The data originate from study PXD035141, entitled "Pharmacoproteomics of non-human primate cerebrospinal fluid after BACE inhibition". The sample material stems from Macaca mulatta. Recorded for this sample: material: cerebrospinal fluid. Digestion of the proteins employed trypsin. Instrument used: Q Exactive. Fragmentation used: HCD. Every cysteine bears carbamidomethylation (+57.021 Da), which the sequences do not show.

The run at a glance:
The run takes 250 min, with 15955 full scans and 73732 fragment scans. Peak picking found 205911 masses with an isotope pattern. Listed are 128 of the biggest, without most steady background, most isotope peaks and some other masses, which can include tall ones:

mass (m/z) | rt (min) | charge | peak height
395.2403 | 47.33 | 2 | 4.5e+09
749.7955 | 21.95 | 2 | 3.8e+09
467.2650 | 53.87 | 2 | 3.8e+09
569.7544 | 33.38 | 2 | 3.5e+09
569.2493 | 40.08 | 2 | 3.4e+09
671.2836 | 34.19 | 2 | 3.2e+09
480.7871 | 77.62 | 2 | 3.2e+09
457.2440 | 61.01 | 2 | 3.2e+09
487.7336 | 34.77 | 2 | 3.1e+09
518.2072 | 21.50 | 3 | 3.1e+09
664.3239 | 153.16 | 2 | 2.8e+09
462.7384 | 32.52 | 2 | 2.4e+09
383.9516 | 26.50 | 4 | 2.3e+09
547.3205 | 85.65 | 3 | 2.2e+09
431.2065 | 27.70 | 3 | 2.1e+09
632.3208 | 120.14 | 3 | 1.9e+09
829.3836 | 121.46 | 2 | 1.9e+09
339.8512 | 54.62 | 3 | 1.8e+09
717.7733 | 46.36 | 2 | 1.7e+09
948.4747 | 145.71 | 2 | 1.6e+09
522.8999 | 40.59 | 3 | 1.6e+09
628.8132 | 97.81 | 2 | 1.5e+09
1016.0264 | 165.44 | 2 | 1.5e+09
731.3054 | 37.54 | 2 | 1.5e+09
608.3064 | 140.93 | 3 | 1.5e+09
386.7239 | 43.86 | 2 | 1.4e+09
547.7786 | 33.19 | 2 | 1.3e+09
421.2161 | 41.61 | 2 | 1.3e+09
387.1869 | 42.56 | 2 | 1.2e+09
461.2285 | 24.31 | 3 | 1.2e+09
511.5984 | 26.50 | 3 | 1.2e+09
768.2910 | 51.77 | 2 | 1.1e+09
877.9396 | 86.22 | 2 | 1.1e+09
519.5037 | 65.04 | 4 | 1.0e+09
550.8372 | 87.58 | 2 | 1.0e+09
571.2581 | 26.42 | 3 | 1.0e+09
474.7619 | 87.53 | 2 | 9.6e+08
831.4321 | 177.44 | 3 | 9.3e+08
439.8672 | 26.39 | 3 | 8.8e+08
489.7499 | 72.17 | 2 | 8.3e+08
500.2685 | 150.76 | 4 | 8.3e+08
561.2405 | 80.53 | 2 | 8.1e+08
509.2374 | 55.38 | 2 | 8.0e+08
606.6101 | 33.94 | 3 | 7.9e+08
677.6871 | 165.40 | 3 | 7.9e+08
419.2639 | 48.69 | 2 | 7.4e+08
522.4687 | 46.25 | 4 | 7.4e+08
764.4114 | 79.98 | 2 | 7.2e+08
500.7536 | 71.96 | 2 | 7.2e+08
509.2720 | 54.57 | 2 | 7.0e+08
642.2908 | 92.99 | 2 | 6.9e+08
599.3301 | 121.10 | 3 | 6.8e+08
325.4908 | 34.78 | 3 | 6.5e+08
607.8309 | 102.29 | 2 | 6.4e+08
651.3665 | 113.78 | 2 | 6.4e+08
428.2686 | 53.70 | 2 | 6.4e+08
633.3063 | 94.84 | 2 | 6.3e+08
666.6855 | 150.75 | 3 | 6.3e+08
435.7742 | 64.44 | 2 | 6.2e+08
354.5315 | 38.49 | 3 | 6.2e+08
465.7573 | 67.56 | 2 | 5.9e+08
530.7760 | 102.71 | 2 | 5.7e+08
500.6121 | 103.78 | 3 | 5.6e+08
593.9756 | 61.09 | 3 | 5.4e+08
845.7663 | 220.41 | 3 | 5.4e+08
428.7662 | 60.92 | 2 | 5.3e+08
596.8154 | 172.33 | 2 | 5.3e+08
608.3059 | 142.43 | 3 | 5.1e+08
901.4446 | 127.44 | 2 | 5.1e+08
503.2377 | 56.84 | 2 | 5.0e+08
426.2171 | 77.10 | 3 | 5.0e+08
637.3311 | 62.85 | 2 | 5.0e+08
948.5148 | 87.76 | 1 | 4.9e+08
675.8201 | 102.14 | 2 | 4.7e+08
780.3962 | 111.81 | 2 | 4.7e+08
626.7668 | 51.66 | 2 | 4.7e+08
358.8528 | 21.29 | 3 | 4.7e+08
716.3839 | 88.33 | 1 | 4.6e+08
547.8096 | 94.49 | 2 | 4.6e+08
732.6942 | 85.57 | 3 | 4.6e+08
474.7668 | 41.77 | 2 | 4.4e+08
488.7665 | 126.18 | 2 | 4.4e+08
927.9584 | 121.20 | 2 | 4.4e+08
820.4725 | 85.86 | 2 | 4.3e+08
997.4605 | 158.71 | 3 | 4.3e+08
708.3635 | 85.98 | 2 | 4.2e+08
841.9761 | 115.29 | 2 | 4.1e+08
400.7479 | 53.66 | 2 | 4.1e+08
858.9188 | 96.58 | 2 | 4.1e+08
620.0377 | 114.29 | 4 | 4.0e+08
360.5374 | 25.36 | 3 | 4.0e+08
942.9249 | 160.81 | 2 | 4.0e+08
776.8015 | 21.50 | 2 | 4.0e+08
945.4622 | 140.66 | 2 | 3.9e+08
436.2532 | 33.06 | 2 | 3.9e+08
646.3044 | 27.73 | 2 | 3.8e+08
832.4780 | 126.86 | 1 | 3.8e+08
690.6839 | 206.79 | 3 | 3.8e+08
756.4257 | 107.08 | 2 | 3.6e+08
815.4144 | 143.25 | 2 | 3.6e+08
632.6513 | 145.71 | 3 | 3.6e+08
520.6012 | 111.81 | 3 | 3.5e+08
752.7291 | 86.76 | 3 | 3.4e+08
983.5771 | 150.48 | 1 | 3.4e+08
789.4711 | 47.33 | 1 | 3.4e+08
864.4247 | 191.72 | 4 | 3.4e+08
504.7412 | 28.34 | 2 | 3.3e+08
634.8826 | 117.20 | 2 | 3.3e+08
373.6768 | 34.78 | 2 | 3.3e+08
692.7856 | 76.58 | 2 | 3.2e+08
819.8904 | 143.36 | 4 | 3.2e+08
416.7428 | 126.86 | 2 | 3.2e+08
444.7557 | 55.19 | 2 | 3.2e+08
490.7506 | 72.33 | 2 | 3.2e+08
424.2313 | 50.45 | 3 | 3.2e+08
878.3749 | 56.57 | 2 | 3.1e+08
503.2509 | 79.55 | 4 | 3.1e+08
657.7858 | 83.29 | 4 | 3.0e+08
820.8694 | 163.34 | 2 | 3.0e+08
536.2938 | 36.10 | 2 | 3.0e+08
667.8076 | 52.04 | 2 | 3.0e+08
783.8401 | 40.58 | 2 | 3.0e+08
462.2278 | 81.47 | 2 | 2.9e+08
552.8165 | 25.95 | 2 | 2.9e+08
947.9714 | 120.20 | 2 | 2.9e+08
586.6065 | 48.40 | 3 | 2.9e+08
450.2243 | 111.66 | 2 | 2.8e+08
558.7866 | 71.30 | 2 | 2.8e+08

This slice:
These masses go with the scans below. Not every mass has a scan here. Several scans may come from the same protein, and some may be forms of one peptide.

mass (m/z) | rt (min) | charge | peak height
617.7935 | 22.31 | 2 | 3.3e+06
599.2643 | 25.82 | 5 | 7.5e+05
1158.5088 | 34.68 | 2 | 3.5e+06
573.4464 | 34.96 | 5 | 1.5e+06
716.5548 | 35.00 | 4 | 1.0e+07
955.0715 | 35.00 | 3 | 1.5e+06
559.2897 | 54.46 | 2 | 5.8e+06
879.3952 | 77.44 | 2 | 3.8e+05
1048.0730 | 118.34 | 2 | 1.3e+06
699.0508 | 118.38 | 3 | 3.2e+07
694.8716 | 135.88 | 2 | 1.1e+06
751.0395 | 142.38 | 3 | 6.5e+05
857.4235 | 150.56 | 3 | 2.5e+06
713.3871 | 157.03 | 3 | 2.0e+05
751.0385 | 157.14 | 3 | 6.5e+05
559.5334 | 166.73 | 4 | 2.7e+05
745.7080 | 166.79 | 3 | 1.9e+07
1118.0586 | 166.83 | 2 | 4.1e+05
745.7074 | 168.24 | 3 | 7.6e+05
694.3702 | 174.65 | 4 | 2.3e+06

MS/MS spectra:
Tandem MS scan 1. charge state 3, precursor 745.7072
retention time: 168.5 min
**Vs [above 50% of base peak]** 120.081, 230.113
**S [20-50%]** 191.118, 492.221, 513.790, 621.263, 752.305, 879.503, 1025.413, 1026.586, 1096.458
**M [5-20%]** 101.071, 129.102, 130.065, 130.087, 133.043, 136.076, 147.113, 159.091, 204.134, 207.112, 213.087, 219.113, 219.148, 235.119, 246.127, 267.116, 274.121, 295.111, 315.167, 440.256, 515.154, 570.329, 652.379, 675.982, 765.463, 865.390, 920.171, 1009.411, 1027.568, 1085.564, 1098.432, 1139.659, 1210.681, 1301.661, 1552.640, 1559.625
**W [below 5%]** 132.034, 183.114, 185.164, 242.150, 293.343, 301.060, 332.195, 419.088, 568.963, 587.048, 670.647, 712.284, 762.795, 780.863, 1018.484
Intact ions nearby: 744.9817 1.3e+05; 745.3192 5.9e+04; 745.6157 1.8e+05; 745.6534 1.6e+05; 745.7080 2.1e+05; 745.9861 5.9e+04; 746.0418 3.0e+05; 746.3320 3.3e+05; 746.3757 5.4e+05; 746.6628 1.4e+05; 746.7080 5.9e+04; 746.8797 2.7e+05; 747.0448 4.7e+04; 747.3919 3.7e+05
Plausible peptides:
  LVRPADINFLACIMECQGK (prob. 99%)
Peak labels: imm(F) = 120.081, b8 = 879.503, b9^2 = 513.790, y6 = 752.305, y8 = 1025.413, b9 = 1026.586, y9 = 1096.458, y4 = 492.221, y5 = 621.263, imm(Q) = 101.071, y7 = 865.390, imm(C(cam)) = 133.043, b11 = 1210.681, y1-H2O = 129.102, b10^2 = 570.329, b8^2 = 440.256, b6 = 652.379, y1 = 147.113, internal-CI-CO = 246.127, y2 = 204.134, b10 = 1139.659, internal-CI = 274.121, y3-NH3 = 315.167, y1-NH3 = 130.087, b7 = 765.463, y3 = 332.195, a2 = 185.164

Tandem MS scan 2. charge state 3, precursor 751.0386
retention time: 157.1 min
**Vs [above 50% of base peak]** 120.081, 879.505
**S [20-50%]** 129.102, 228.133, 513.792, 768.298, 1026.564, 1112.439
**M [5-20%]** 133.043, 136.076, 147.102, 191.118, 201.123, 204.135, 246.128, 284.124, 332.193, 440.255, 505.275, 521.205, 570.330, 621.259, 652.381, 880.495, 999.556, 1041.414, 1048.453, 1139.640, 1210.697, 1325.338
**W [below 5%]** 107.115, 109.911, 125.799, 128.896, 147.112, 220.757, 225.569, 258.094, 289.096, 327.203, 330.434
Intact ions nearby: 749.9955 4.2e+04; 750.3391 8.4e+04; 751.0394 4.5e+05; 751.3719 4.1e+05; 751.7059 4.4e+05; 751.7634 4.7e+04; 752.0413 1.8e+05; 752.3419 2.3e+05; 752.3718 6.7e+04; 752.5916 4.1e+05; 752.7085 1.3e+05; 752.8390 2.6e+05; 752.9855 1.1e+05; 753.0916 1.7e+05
Relative to scan 1, the neutral mass is about 15.99 Da heavier. Shared peaks include that scan's b9^2, b10, b10^2, b11, y1, y2, y3 and y5. Shifted by that mass: scan 1's y6 to 768.298, y8 to 1041.414, y9 to 1112.439.
Plausible peptides:
  LVRPADINFLACIM[Oxidation]ECQGK (prob. 99%)
Peak labels: imm(F) = 120.081, b8 = 879.505, b9^2 = 513.792, y9 = 1112.439, b9 = 1026.564, y6 = 768.298, internal-IN = 228.133, y1-H2O = 129.102, y8 = 1041.414, y9-CH4SO = 1048.453, b8^2 = 440.255, y2 = 204.135, b11 = 1210.697, y5 = 621.259, b10^2 = 570.330, imm(C(cam)) = 133.043, b6 = 652.381, b10 = 1139.640, y8^2 = 521.205, internal-PAD = 284.124, b9-NH3^2 = 505.275, y3 = 332.193, internal-CQ = 289.096, y1 = 147.112

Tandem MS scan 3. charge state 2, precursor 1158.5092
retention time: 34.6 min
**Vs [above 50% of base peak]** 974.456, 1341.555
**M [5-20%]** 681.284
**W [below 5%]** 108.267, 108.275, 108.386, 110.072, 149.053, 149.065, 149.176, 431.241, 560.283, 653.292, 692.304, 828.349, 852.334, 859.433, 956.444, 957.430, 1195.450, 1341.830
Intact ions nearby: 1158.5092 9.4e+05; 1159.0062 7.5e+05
Plausible peptides: unidentified

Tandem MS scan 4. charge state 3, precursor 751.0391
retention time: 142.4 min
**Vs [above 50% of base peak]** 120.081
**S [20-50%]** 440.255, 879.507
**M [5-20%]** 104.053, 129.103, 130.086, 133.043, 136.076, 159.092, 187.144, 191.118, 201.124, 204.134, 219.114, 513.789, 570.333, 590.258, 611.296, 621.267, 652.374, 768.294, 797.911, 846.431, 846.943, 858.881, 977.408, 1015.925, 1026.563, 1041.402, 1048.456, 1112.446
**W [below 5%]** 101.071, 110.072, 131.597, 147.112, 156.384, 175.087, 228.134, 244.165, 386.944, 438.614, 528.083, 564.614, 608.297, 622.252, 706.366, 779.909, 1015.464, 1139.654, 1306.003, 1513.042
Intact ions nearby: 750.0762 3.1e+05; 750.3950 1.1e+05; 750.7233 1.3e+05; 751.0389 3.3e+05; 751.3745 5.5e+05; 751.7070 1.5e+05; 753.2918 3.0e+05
Same precursor as scan 2, but 15 min earlier. Recurring here: that scan's b10, b10^2, y1, y2, y5, y6, y8 and y9.
Plausible peptides:
  LVRPADINFLACIM[Oxidation]ECQGK (prob. 99%)
Peak labels: imm(F) = 120.081, b8 = 879.507, b8^2 = 440.255, b9 = 1026.563, y9 = 1112.446, y6 = 768.294, b9^2 = 513.789, y1-H2O = 129.103, b6 = 652.374, y9-CH4SO = 1048.456, y2 = 204.134, b10^2 = 570.333, imm(C(cam)) = 133.043, y8 = 1041.402, y5 = 621.267, imm(M) = 104.053, y1-NH3 = 130.086, imm(Q) = 101.071, internal-IN = 228.134, b10 = 1139.654, y1 = 147.112

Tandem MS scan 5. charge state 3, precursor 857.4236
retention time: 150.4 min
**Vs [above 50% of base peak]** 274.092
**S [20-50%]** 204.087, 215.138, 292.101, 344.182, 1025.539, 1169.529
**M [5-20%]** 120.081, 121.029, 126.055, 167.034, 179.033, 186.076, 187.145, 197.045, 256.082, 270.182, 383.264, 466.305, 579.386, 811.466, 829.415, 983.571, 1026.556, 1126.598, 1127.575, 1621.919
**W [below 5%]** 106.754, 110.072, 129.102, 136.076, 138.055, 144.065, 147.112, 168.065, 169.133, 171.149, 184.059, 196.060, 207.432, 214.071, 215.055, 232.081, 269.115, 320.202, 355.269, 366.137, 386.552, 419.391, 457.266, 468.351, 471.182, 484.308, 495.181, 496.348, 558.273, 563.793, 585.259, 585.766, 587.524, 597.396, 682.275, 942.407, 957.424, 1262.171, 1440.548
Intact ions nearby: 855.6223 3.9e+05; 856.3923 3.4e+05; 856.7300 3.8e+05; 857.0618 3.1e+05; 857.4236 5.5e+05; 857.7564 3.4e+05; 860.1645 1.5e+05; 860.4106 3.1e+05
Plausible peptides:
  KIELIKLEGYNVYDGDEQN[Deamidated]EVT (prob. 25%)
  KIELIKLEGYN[Deamidated]VYDGDEQNEVT (prob. 20%)
  KIELIKLEGYNVYDGDEQNEVT as its M+1 isotope (prob. 5%)
  KIELIKLEGYNVYDGDEQ[Deamidated]NEVT (prob. 5%)
  anything else (prob. 45%)
The 1 Da shift has two readings: isotope or deamidation.
Peak labels (first sequence): b4-H2O = 466.305, b5-H2O = 579.386, imm(Y) = 136.076, b5 = 597.396, b4 = 484.308

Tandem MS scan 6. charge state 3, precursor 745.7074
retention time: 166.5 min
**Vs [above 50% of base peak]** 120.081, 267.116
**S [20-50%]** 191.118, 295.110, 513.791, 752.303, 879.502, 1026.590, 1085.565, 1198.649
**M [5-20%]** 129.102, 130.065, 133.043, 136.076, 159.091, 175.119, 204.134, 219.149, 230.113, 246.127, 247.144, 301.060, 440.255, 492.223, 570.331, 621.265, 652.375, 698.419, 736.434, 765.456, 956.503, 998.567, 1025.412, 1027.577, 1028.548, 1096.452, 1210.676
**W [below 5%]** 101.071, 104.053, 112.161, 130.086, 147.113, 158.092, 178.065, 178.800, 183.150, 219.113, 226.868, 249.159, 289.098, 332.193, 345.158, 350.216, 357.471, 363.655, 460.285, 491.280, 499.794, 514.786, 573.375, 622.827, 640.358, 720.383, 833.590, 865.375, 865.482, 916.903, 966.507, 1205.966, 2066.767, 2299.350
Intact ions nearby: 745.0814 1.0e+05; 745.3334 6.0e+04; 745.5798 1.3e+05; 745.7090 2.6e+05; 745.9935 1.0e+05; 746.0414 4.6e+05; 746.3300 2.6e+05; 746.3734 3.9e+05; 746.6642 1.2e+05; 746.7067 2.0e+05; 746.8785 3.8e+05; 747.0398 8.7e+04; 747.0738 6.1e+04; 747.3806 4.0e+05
The same precursor as scan 1, but 2 min earlier. The peaks in common include that scan's y2, y3, y4, y5, y6, y7, y8 and y9.
Plausible peptides:
  LVRPADINFLACIMECQGK (prob. 99%)
Peak labels: imm(F) = 120.081, b8 = 879.502, y6 = 752.303, b9^2 = 513.791, y5 = 621.265, imm(C(cam)) = 133.043, y9 = 1096.452, y8 = 1025.412, y4 = 492.223, b10^2 = 570.331, y1-H2O = 129.102, b6 = 652.375, b11 = 1210.676, b7 = 765.456, b8^2 = 440.255, y2 = 204.134, imm(M) = 104.053, y7 = 865.375, y1-NH3 = 130.086, internal-CQ = 289.098, y1 = 147.113, y3 = 332.193, internal-LAC = 345.158, imm(Q) = 101.071

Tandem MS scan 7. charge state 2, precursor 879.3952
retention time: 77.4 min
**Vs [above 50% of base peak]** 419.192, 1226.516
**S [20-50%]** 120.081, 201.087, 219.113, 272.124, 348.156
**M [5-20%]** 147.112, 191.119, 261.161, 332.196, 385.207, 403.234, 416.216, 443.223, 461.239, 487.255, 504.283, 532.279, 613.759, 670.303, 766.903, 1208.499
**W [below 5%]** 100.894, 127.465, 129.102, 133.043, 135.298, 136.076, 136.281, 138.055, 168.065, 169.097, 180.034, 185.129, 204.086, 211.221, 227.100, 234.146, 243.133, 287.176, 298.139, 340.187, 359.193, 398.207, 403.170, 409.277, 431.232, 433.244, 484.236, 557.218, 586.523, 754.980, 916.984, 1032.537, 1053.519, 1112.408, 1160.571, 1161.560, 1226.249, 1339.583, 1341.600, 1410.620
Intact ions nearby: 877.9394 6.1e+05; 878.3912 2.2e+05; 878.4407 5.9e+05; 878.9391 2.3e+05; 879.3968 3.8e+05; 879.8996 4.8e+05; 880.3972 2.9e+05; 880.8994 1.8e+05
Plausible peptides:
  FAEALPSNEEGESYSK (prob. 99%)
Peak labels: y11 = 1226.516, b4 = 419.192, b2 = 219.113, imm(F) = 120.081, b3 = 348.156, internal-AEA = 272.124, internal-AE = 201.087, a2 = 191.119, a5 = 504.283, internal-AEAL = 385.207, y6 = 670.303, y11^2 = 613.759, b5 = 532.279, y11-H2O = 1208.499, y1 = 147.112, y13 = 1410.620, imm(Y) = 136.076, y4 = 484.236, y12 = 1339.583, internal-AL = 185.129, y2 = 234.146, internal-PSNEE = 557.218, y1-H2O = 129.102

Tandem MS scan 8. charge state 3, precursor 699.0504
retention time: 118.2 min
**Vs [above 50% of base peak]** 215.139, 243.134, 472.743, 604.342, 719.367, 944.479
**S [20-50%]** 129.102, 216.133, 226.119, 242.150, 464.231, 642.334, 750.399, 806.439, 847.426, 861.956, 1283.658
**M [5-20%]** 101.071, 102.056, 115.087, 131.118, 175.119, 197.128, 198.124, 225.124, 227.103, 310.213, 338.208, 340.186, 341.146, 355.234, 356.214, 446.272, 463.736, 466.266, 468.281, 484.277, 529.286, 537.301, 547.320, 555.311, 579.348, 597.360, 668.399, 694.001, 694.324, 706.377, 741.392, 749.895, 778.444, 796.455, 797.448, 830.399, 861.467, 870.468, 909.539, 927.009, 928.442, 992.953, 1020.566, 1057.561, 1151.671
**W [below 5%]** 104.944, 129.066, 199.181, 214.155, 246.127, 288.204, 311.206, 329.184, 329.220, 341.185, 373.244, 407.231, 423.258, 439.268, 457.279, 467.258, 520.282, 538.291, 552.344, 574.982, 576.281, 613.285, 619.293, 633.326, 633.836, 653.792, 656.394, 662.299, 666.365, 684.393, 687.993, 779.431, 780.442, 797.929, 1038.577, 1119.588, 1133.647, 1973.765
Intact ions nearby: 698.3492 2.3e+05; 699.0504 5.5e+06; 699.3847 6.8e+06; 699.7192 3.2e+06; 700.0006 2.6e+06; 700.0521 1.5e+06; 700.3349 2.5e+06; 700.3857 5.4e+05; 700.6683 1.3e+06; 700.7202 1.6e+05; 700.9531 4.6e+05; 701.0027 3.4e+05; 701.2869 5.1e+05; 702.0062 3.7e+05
Plausible peptides:
  ELLQLSKPELPQDGTGTLR (prob. 99%)
Peak labels: y9^2 = 472.743, a2 = 215.139, y9 = 944.479, b2 = 243.134, y6 = 604.342, y7 = 719.367, internal-LQ = 242.150, y12 = 1283.658, y8 = 847.426, y15^2 = 806.439, y12^2 = 642.334, y16-NH3^2 = 861.956, internal-PQ = 226.119, y14^2 M+1 = 750.399, internal-SK = 216.133, y9-NH3^2 = 464.231, internal-PEL = 340.186, b2-H2O = 225.124, y16^2 = 870.468, y14^2 = 749.895, internal-PE = 227.103, b4-H2O = 466.266, b3-H2O = 338.208, internal-LLQ = 355.234, y13^2 = 706.377, y17^2 = 927.009, imm(Q) = 101.071, internal-PQD = 341.146, internal-KPEL = 468.281, b10 = 1151.671, b3 = 356.214, y9-H2O^2 = 463.736, b4 = 484.277, y4 = 446.272, y10^2 = 529.286, internal-PQ-CO = 198.124, y1 = 175.119, y8-NH3 = 830.399, b9-H2O = 1020.566, y16-H2O^2 = 861.467, y10 = 1057.561, b8 = 909.539, y5 = 547.320, b5-H2O = 579.348, b5 = 597.360, a1 = 102.056, internal-LSK = 329.220, internal-LQ-CO = 214.155, y12-H2O^2 = 633.326, y10-H2O^2 = 520.282, b9 = 1038.577, b10-H2O = 1133.647, b6 = 684.393, y15-NH3^2 = 797.929, internal-LSK-H2O = 311.206, internal-QLSK = 457.279, internal-QLS = 329.184, a6 = 656.394, y2 = 288.204

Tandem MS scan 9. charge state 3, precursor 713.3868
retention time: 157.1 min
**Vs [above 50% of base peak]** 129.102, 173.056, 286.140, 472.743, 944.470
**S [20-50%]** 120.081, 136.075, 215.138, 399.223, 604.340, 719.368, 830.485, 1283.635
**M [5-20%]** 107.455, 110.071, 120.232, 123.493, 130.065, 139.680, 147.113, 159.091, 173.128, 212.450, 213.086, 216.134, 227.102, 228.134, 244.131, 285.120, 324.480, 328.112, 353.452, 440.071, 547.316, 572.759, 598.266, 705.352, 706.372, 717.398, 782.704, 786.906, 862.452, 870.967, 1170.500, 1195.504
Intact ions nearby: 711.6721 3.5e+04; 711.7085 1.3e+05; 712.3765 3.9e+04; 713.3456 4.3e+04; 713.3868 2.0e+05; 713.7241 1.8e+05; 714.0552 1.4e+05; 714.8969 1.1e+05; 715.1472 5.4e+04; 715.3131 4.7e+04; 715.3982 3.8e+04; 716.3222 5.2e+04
Relative to scan 8, this peptide measures about 43.01 Da heavier. Shared peaks include that scan's y5, y6, y7, y9, y9^2, y12 and y13^2. Moved by the same mass: scan 8's b2 to 286.140, b3 to 399.223.
Plausible peptides:
  [Carbamyl]-ELLQLSKPELPQDGTGTLR (prob. 90%)
Peak labels: b2 = 286.140, y9^2 = 472.743, b1 = 173.056, y9 = 944.470, b3 = 399.223, y6 = 604.340, y7 = 719.368, internal-TL = 215.138, y12 = 1283.635, internal-PE = 227.102, y13^2 = 706.372, y5 = 547.316, internal-SK = 216.134

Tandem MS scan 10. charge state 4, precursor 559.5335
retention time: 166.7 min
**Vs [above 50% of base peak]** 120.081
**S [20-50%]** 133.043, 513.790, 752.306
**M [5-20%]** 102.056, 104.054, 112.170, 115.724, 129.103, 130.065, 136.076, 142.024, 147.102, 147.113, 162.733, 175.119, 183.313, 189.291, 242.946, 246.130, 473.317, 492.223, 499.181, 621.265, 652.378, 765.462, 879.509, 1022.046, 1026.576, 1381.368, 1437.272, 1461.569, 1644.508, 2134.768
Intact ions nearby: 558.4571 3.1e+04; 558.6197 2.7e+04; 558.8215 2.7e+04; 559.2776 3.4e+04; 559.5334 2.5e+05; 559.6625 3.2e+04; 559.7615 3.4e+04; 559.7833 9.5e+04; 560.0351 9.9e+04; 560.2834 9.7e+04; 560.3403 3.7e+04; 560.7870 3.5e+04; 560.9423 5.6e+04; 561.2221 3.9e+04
Same neutral mass as scan 6, at another charge and at about the same time. Shared peaks include that scan's b6, b7, b8, b9^2, y1, y4, y5 and y6.
Plausible peptides:
  LVRPADINFLACIMECQGK (prob. 90%)
Peak labels: imm(F) = 120.081, y6 = 752.306, b9^2 = 513.790, imm(C(cam)) = 133.043, b8 = 879.509, y4 = 492.223, b6 = 652.378, y5 = 621.265, imm(M) = 104.054, b9 = 1026.576, b7 = 765.462, y1-H2O = 129.103, y1 = 147.113, imm(E) = 102.056

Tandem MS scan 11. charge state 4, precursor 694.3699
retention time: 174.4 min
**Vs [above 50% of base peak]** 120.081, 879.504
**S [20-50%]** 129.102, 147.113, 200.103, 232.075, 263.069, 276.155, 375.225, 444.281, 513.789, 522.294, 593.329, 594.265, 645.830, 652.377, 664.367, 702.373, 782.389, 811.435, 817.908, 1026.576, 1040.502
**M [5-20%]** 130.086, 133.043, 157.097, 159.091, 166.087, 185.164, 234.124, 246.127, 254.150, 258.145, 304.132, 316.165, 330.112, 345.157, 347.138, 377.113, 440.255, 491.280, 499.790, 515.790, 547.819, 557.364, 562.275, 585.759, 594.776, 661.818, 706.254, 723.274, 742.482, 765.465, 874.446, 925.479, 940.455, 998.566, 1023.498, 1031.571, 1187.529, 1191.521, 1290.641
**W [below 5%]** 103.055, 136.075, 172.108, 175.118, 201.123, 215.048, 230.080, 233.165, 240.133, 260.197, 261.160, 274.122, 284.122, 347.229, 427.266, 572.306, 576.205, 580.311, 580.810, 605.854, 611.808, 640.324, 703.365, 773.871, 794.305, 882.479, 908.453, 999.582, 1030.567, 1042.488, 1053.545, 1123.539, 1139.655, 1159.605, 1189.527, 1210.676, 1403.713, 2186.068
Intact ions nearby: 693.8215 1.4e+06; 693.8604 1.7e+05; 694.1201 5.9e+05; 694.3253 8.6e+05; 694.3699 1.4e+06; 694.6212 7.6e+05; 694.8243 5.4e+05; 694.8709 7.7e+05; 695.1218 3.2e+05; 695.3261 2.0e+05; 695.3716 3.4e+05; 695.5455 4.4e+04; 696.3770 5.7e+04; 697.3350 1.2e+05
Plausible peptides:
  LVRPADINFLACIMECQGKLPSLK as its M+1 isotope (prob. 99%)
Peak labels: imm(F) = 120.081, b8 = 879.504, y4 = 444.281, y14^2 = 817.908, b6 = 652.377, b9^2 = 513.789, b9 = 1026.576, y1 = 147.113, y11^2 = 645.830, y1-H2O = 129.102, y13^2 = 782.389, internal-AC = 232.075, y12^2 = 702.373, internal-CI-CO = 246.127, b7 = 765.465, internal-LAC = 345.157, y15^2 = 874.446, b8^2 = 440.255, imm(C(cam)) = 133.043, y1-NH3 = 130.086, y5 = 557.364, y7 = 742.482, y11 = 1290.641, y9 M+1 = 1031.571, a2 = 185.164, y9^2 = 515.790, internal-FL-CO = 233.165, y9 = 1030.567, y2 = 260.197, y10^2 M+1 = 580.810, internal-CI = 274.122, b10 = 1139.655, internal-PAD = 284.122, internal-FL = 261.160, y10^2 = 580.311, y10 = 1159.605, b11^2 = 605.854, y8-NH3^2 = 427.266, y13-NH3^2 = 773.871, y3 = 347.229, internal-SL = 201.123

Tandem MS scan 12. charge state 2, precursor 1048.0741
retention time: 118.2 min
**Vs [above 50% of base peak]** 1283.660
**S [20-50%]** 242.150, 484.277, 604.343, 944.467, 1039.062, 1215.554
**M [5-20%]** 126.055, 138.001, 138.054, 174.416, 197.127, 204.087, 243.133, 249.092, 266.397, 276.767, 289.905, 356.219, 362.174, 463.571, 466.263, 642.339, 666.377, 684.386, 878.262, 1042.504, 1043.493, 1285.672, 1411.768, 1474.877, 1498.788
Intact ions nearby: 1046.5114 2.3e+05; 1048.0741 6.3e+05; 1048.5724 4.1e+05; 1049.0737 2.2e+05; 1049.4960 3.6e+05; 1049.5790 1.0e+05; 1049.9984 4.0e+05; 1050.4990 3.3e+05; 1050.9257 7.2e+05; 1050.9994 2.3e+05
Same neutral mass as scan 8, in a different charge state and at about the same time. Recurring here: that scan's b2, b3, b4, b6, y6, y9, y12 and y12^2.
Plausible peptides:
  ELLQLSKPELPQDGTGTLR (prob. 90%)
Peak labels: y12 = 1283.660, y6 = 604.343, precursor-H2O^2 = 1039.062, internal-LQ = 242.150, y9 = 944.467, b4 = 484.277, y14 = 1498.788, b2 = 243.133, y13 = 1411.768, b3 = 356.219, b6 = 684.386, b6-H2O = 666.377, y12^2 = 642.339, b4-H2O = 466.263

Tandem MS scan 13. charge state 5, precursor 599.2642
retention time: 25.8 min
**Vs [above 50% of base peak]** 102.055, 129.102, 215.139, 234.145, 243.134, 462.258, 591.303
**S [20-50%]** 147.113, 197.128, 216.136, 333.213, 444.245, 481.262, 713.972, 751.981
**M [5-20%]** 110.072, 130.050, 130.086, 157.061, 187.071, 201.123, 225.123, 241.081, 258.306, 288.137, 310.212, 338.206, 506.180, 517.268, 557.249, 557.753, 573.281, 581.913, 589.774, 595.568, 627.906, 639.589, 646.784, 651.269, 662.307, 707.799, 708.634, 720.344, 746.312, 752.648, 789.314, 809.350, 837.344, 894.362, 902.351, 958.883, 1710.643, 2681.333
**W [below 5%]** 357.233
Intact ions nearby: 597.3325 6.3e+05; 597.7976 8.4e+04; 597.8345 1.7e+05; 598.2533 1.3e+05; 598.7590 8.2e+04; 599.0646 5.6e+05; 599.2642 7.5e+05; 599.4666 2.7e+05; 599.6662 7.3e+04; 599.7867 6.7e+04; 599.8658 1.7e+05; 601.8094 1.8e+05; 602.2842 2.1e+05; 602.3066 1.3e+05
Plausible peptides:
  ELLETGDNREHSHHQDGSDNEEEVSK as its M+1 isotope (prob. 80%)
  ELLETGDN[Deamidated]REHSHHQDGSDNEEEVSK (prob. 5%)
  anything else (prob. 15%)
The 1 Da shift has two readings: isotope or deamidation.
Peak labels (first sequence): a1 = 102.055, y2 = 234.145, a2 = 215.139, b2 = 243.134, y4 = 462.258, y5 = 591.303, y1-H2O = 129.102, y1 = 147.113, y4-H2O = 444.245, y3 = 333.213, y2-H2O = 216.136, b2-H2O = 225.123, y1-NH3 = 130.086, b3-H2O = 338.206, imm(H) = 110.072, y6 = 720.344

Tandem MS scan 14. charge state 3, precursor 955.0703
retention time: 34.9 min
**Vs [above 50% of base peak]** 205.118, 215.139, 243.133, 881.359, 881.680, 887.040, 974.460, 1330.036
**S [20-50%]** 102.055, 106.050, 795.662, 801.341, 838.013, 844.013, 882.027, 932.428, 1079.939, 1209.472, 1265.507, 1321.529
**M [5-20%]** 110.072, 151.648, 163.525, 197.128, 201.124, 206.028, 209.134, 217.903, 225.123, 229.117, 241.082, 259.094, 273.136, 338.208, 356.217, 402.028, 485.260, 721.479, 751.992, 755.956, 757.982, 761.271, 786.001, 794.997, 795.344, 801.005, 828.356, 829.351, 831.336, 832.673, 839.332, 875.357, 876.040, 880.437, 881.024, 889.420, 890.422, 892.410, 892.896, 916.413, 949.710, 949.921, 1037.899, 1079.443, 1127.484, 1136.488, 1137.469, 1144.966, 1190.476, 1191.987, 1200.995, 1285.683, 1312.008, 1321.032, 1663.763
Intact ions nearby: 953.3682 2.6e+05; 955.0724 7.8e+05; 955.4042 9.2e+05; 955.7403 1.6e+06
Plausible peptides:
  ELLETGDNREHSHHQDGSDNEEEVS (prob. 90%)
Peak labels: a2 = 215.139, b2 = 243.133, y2 = 205.118, b23^2 = 1330.036, a1 = 102.055, b22^2 = 1265.507, b23-NH3^2 = 1321.529, y1 = 106.050, b19^2 M+1 = 1079.939, b21^2 = 1200.995, b19^2 = 1079.443, b3 = 356.217, b16^2 = 949.921, b20-H2O^2 = 1127.484, b2-H2O = 225.123, b21-H2O^2 = 1191.987, b23-H2O^2 = 1321.032, b3-H2O = 338.208, b20^2 = 1136.488, b15^2 = 892.410, b4 = 485.260, imm(H) = 110.072

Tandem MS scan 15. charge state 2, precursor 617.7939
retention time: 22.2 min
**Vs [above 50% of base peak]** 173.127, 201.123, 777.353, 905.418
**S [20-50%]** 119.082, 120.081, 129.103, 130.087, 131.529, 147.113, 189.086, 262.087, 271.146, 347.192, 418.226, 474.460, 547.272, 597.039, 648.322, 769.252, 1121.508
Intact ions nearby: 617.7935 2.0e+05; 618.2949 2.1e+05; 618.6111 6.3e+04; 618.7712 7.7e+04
Plausible peptides:
  LSEQETEAAEK (prob. 99%)
Peak labels: b2 = 201.123, y7 = 777.353, a2 = 173.127, y8 = 905.418, y6 = 648.322, y1-NH3 = 130.087, y4 = 418.226, y1 = 147.113, y1-H2O = 129.103, y3 = 347.192, y5 = 547.272

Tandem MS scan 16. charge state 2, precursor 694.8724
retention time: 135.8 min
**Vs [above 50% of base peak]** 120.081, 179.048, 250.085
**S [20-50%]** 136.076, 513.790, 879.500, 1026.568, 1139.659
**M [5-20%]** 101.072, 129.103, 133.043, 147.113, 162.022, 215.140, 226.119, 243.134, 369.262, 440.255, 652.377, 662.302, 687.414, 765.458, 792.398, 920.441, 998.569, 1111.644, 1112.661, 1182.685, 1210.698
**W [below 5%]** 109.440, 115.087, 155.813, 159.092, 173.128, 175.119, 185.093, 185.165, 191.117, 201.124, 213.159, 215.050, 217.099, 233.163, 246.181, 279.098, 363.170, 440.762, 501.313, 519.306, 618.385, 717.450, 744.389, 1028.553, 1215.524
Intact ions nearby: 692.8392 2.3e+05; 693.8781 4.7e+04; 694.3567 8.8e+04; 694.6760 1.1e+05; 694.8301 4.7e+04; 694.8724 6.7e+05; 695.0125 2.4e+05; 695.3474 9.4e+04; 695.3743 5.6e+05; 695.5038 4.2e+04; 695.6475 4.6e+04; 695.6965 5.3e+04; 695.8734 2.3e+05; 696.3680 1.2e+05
Against scan 1, this peptide measures about 846.37 Da lighter. The peaks in common include scan 1's b6, b7, b8, b8^2, b9, b9^2, b10 and b11. Shifted by that mass: that scan's y8 to 179.048 (y1 here), y9 to 250.085 (y2 here).
Plausible peptides:
  LVRPADINFLAC (prob. 99%)
Peak labels: y1 = 179.048, y2 = 250.085, imm(F) = 120.081, b9 = 1026.568, b8 = 879.500, b10 = 1139.659, b9^2 = 513.790, b6 = 652.377, b11 = 1210.698, imm(C(cam)) = 133.043, b7 = 765.458, b3 = 369.262, b8^2 = 440.255, y3 = 363.170, a2 = 185.165, b2 = 213.159

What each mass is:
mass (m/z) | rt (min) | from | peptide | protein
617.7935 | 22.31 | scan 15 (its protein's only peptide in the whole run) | LSEQETEAAEK | NSG1 (rests on one peptide)
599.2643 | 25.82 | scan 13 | ELLETGDNREHSHHQDGSDNEEEVSK as its M+1 isotope (uncertain) | PENK
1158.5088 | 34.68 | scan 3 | no label | -
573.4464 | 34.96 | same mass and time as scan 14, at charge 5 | ELLETGDNREHSHHQDGSDNEEEVS | PENK
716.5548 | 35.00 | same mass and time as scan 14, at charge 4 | ELLETGDNREHSHHQDGSDNEEEVS | PENK
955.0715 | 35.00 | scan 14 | ELLETGDNREHSHHQDGSDNEEEVS | PENK
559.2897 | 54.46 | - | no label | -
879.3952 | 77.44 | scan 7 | FAEALPSNEEGESYSK | PENK
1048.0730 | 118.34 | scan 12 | ELLQLSKPELPQDGTGTLR | PENK
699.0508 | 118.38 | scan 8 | ELLQLSKPELPQDGTGTLR | PENK
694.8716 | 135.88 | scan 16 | LVRPADINFLAC | PENK
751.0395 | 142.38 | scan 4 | LVRPADINFLACIM[Oxidation]ECQGK | PENK
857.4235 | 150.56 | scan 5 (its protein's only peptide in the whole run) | KIELIKLEGYNVYDGDEQN[Deamidated]EVT (only a guess) | Protein eyes shut homolog (A0A1D5QH92), if the peptide is right (rests on one peptide)
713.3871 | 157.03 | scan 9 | [Carbamyl]-ELLQLSKPELPQDGTGTLR | PENK
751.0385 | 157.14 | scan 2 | LVRPADINFLACIM[Oxidation]ECQGK | PENK
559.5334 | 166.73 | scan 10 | LVRPADINFLACIMECQGK | PENK
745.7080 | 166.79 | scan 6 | LVRPADINFLACIMECQGK | PENK
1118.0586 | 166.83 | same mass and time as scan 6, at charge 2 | LVRPADINFLACIMECQGK | PENK
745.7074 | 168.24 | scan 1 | LVRPADINFLACIMECQGK | PENK
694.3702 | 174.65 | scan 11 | LVRPADINFLACIMECQGKLPSLK as its M+1 isotope | PENK

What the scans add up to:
- Scans 1, 2, 4, 6, 7, 8, 9, 10, 11, 12, 13, 14 and 16: 7 peptides of Proenkephalin-A (PENK, A0A5K1TUC2). These scans cover residues 70-93, 100-118, 192-217 and 270-285 of its 300 residues.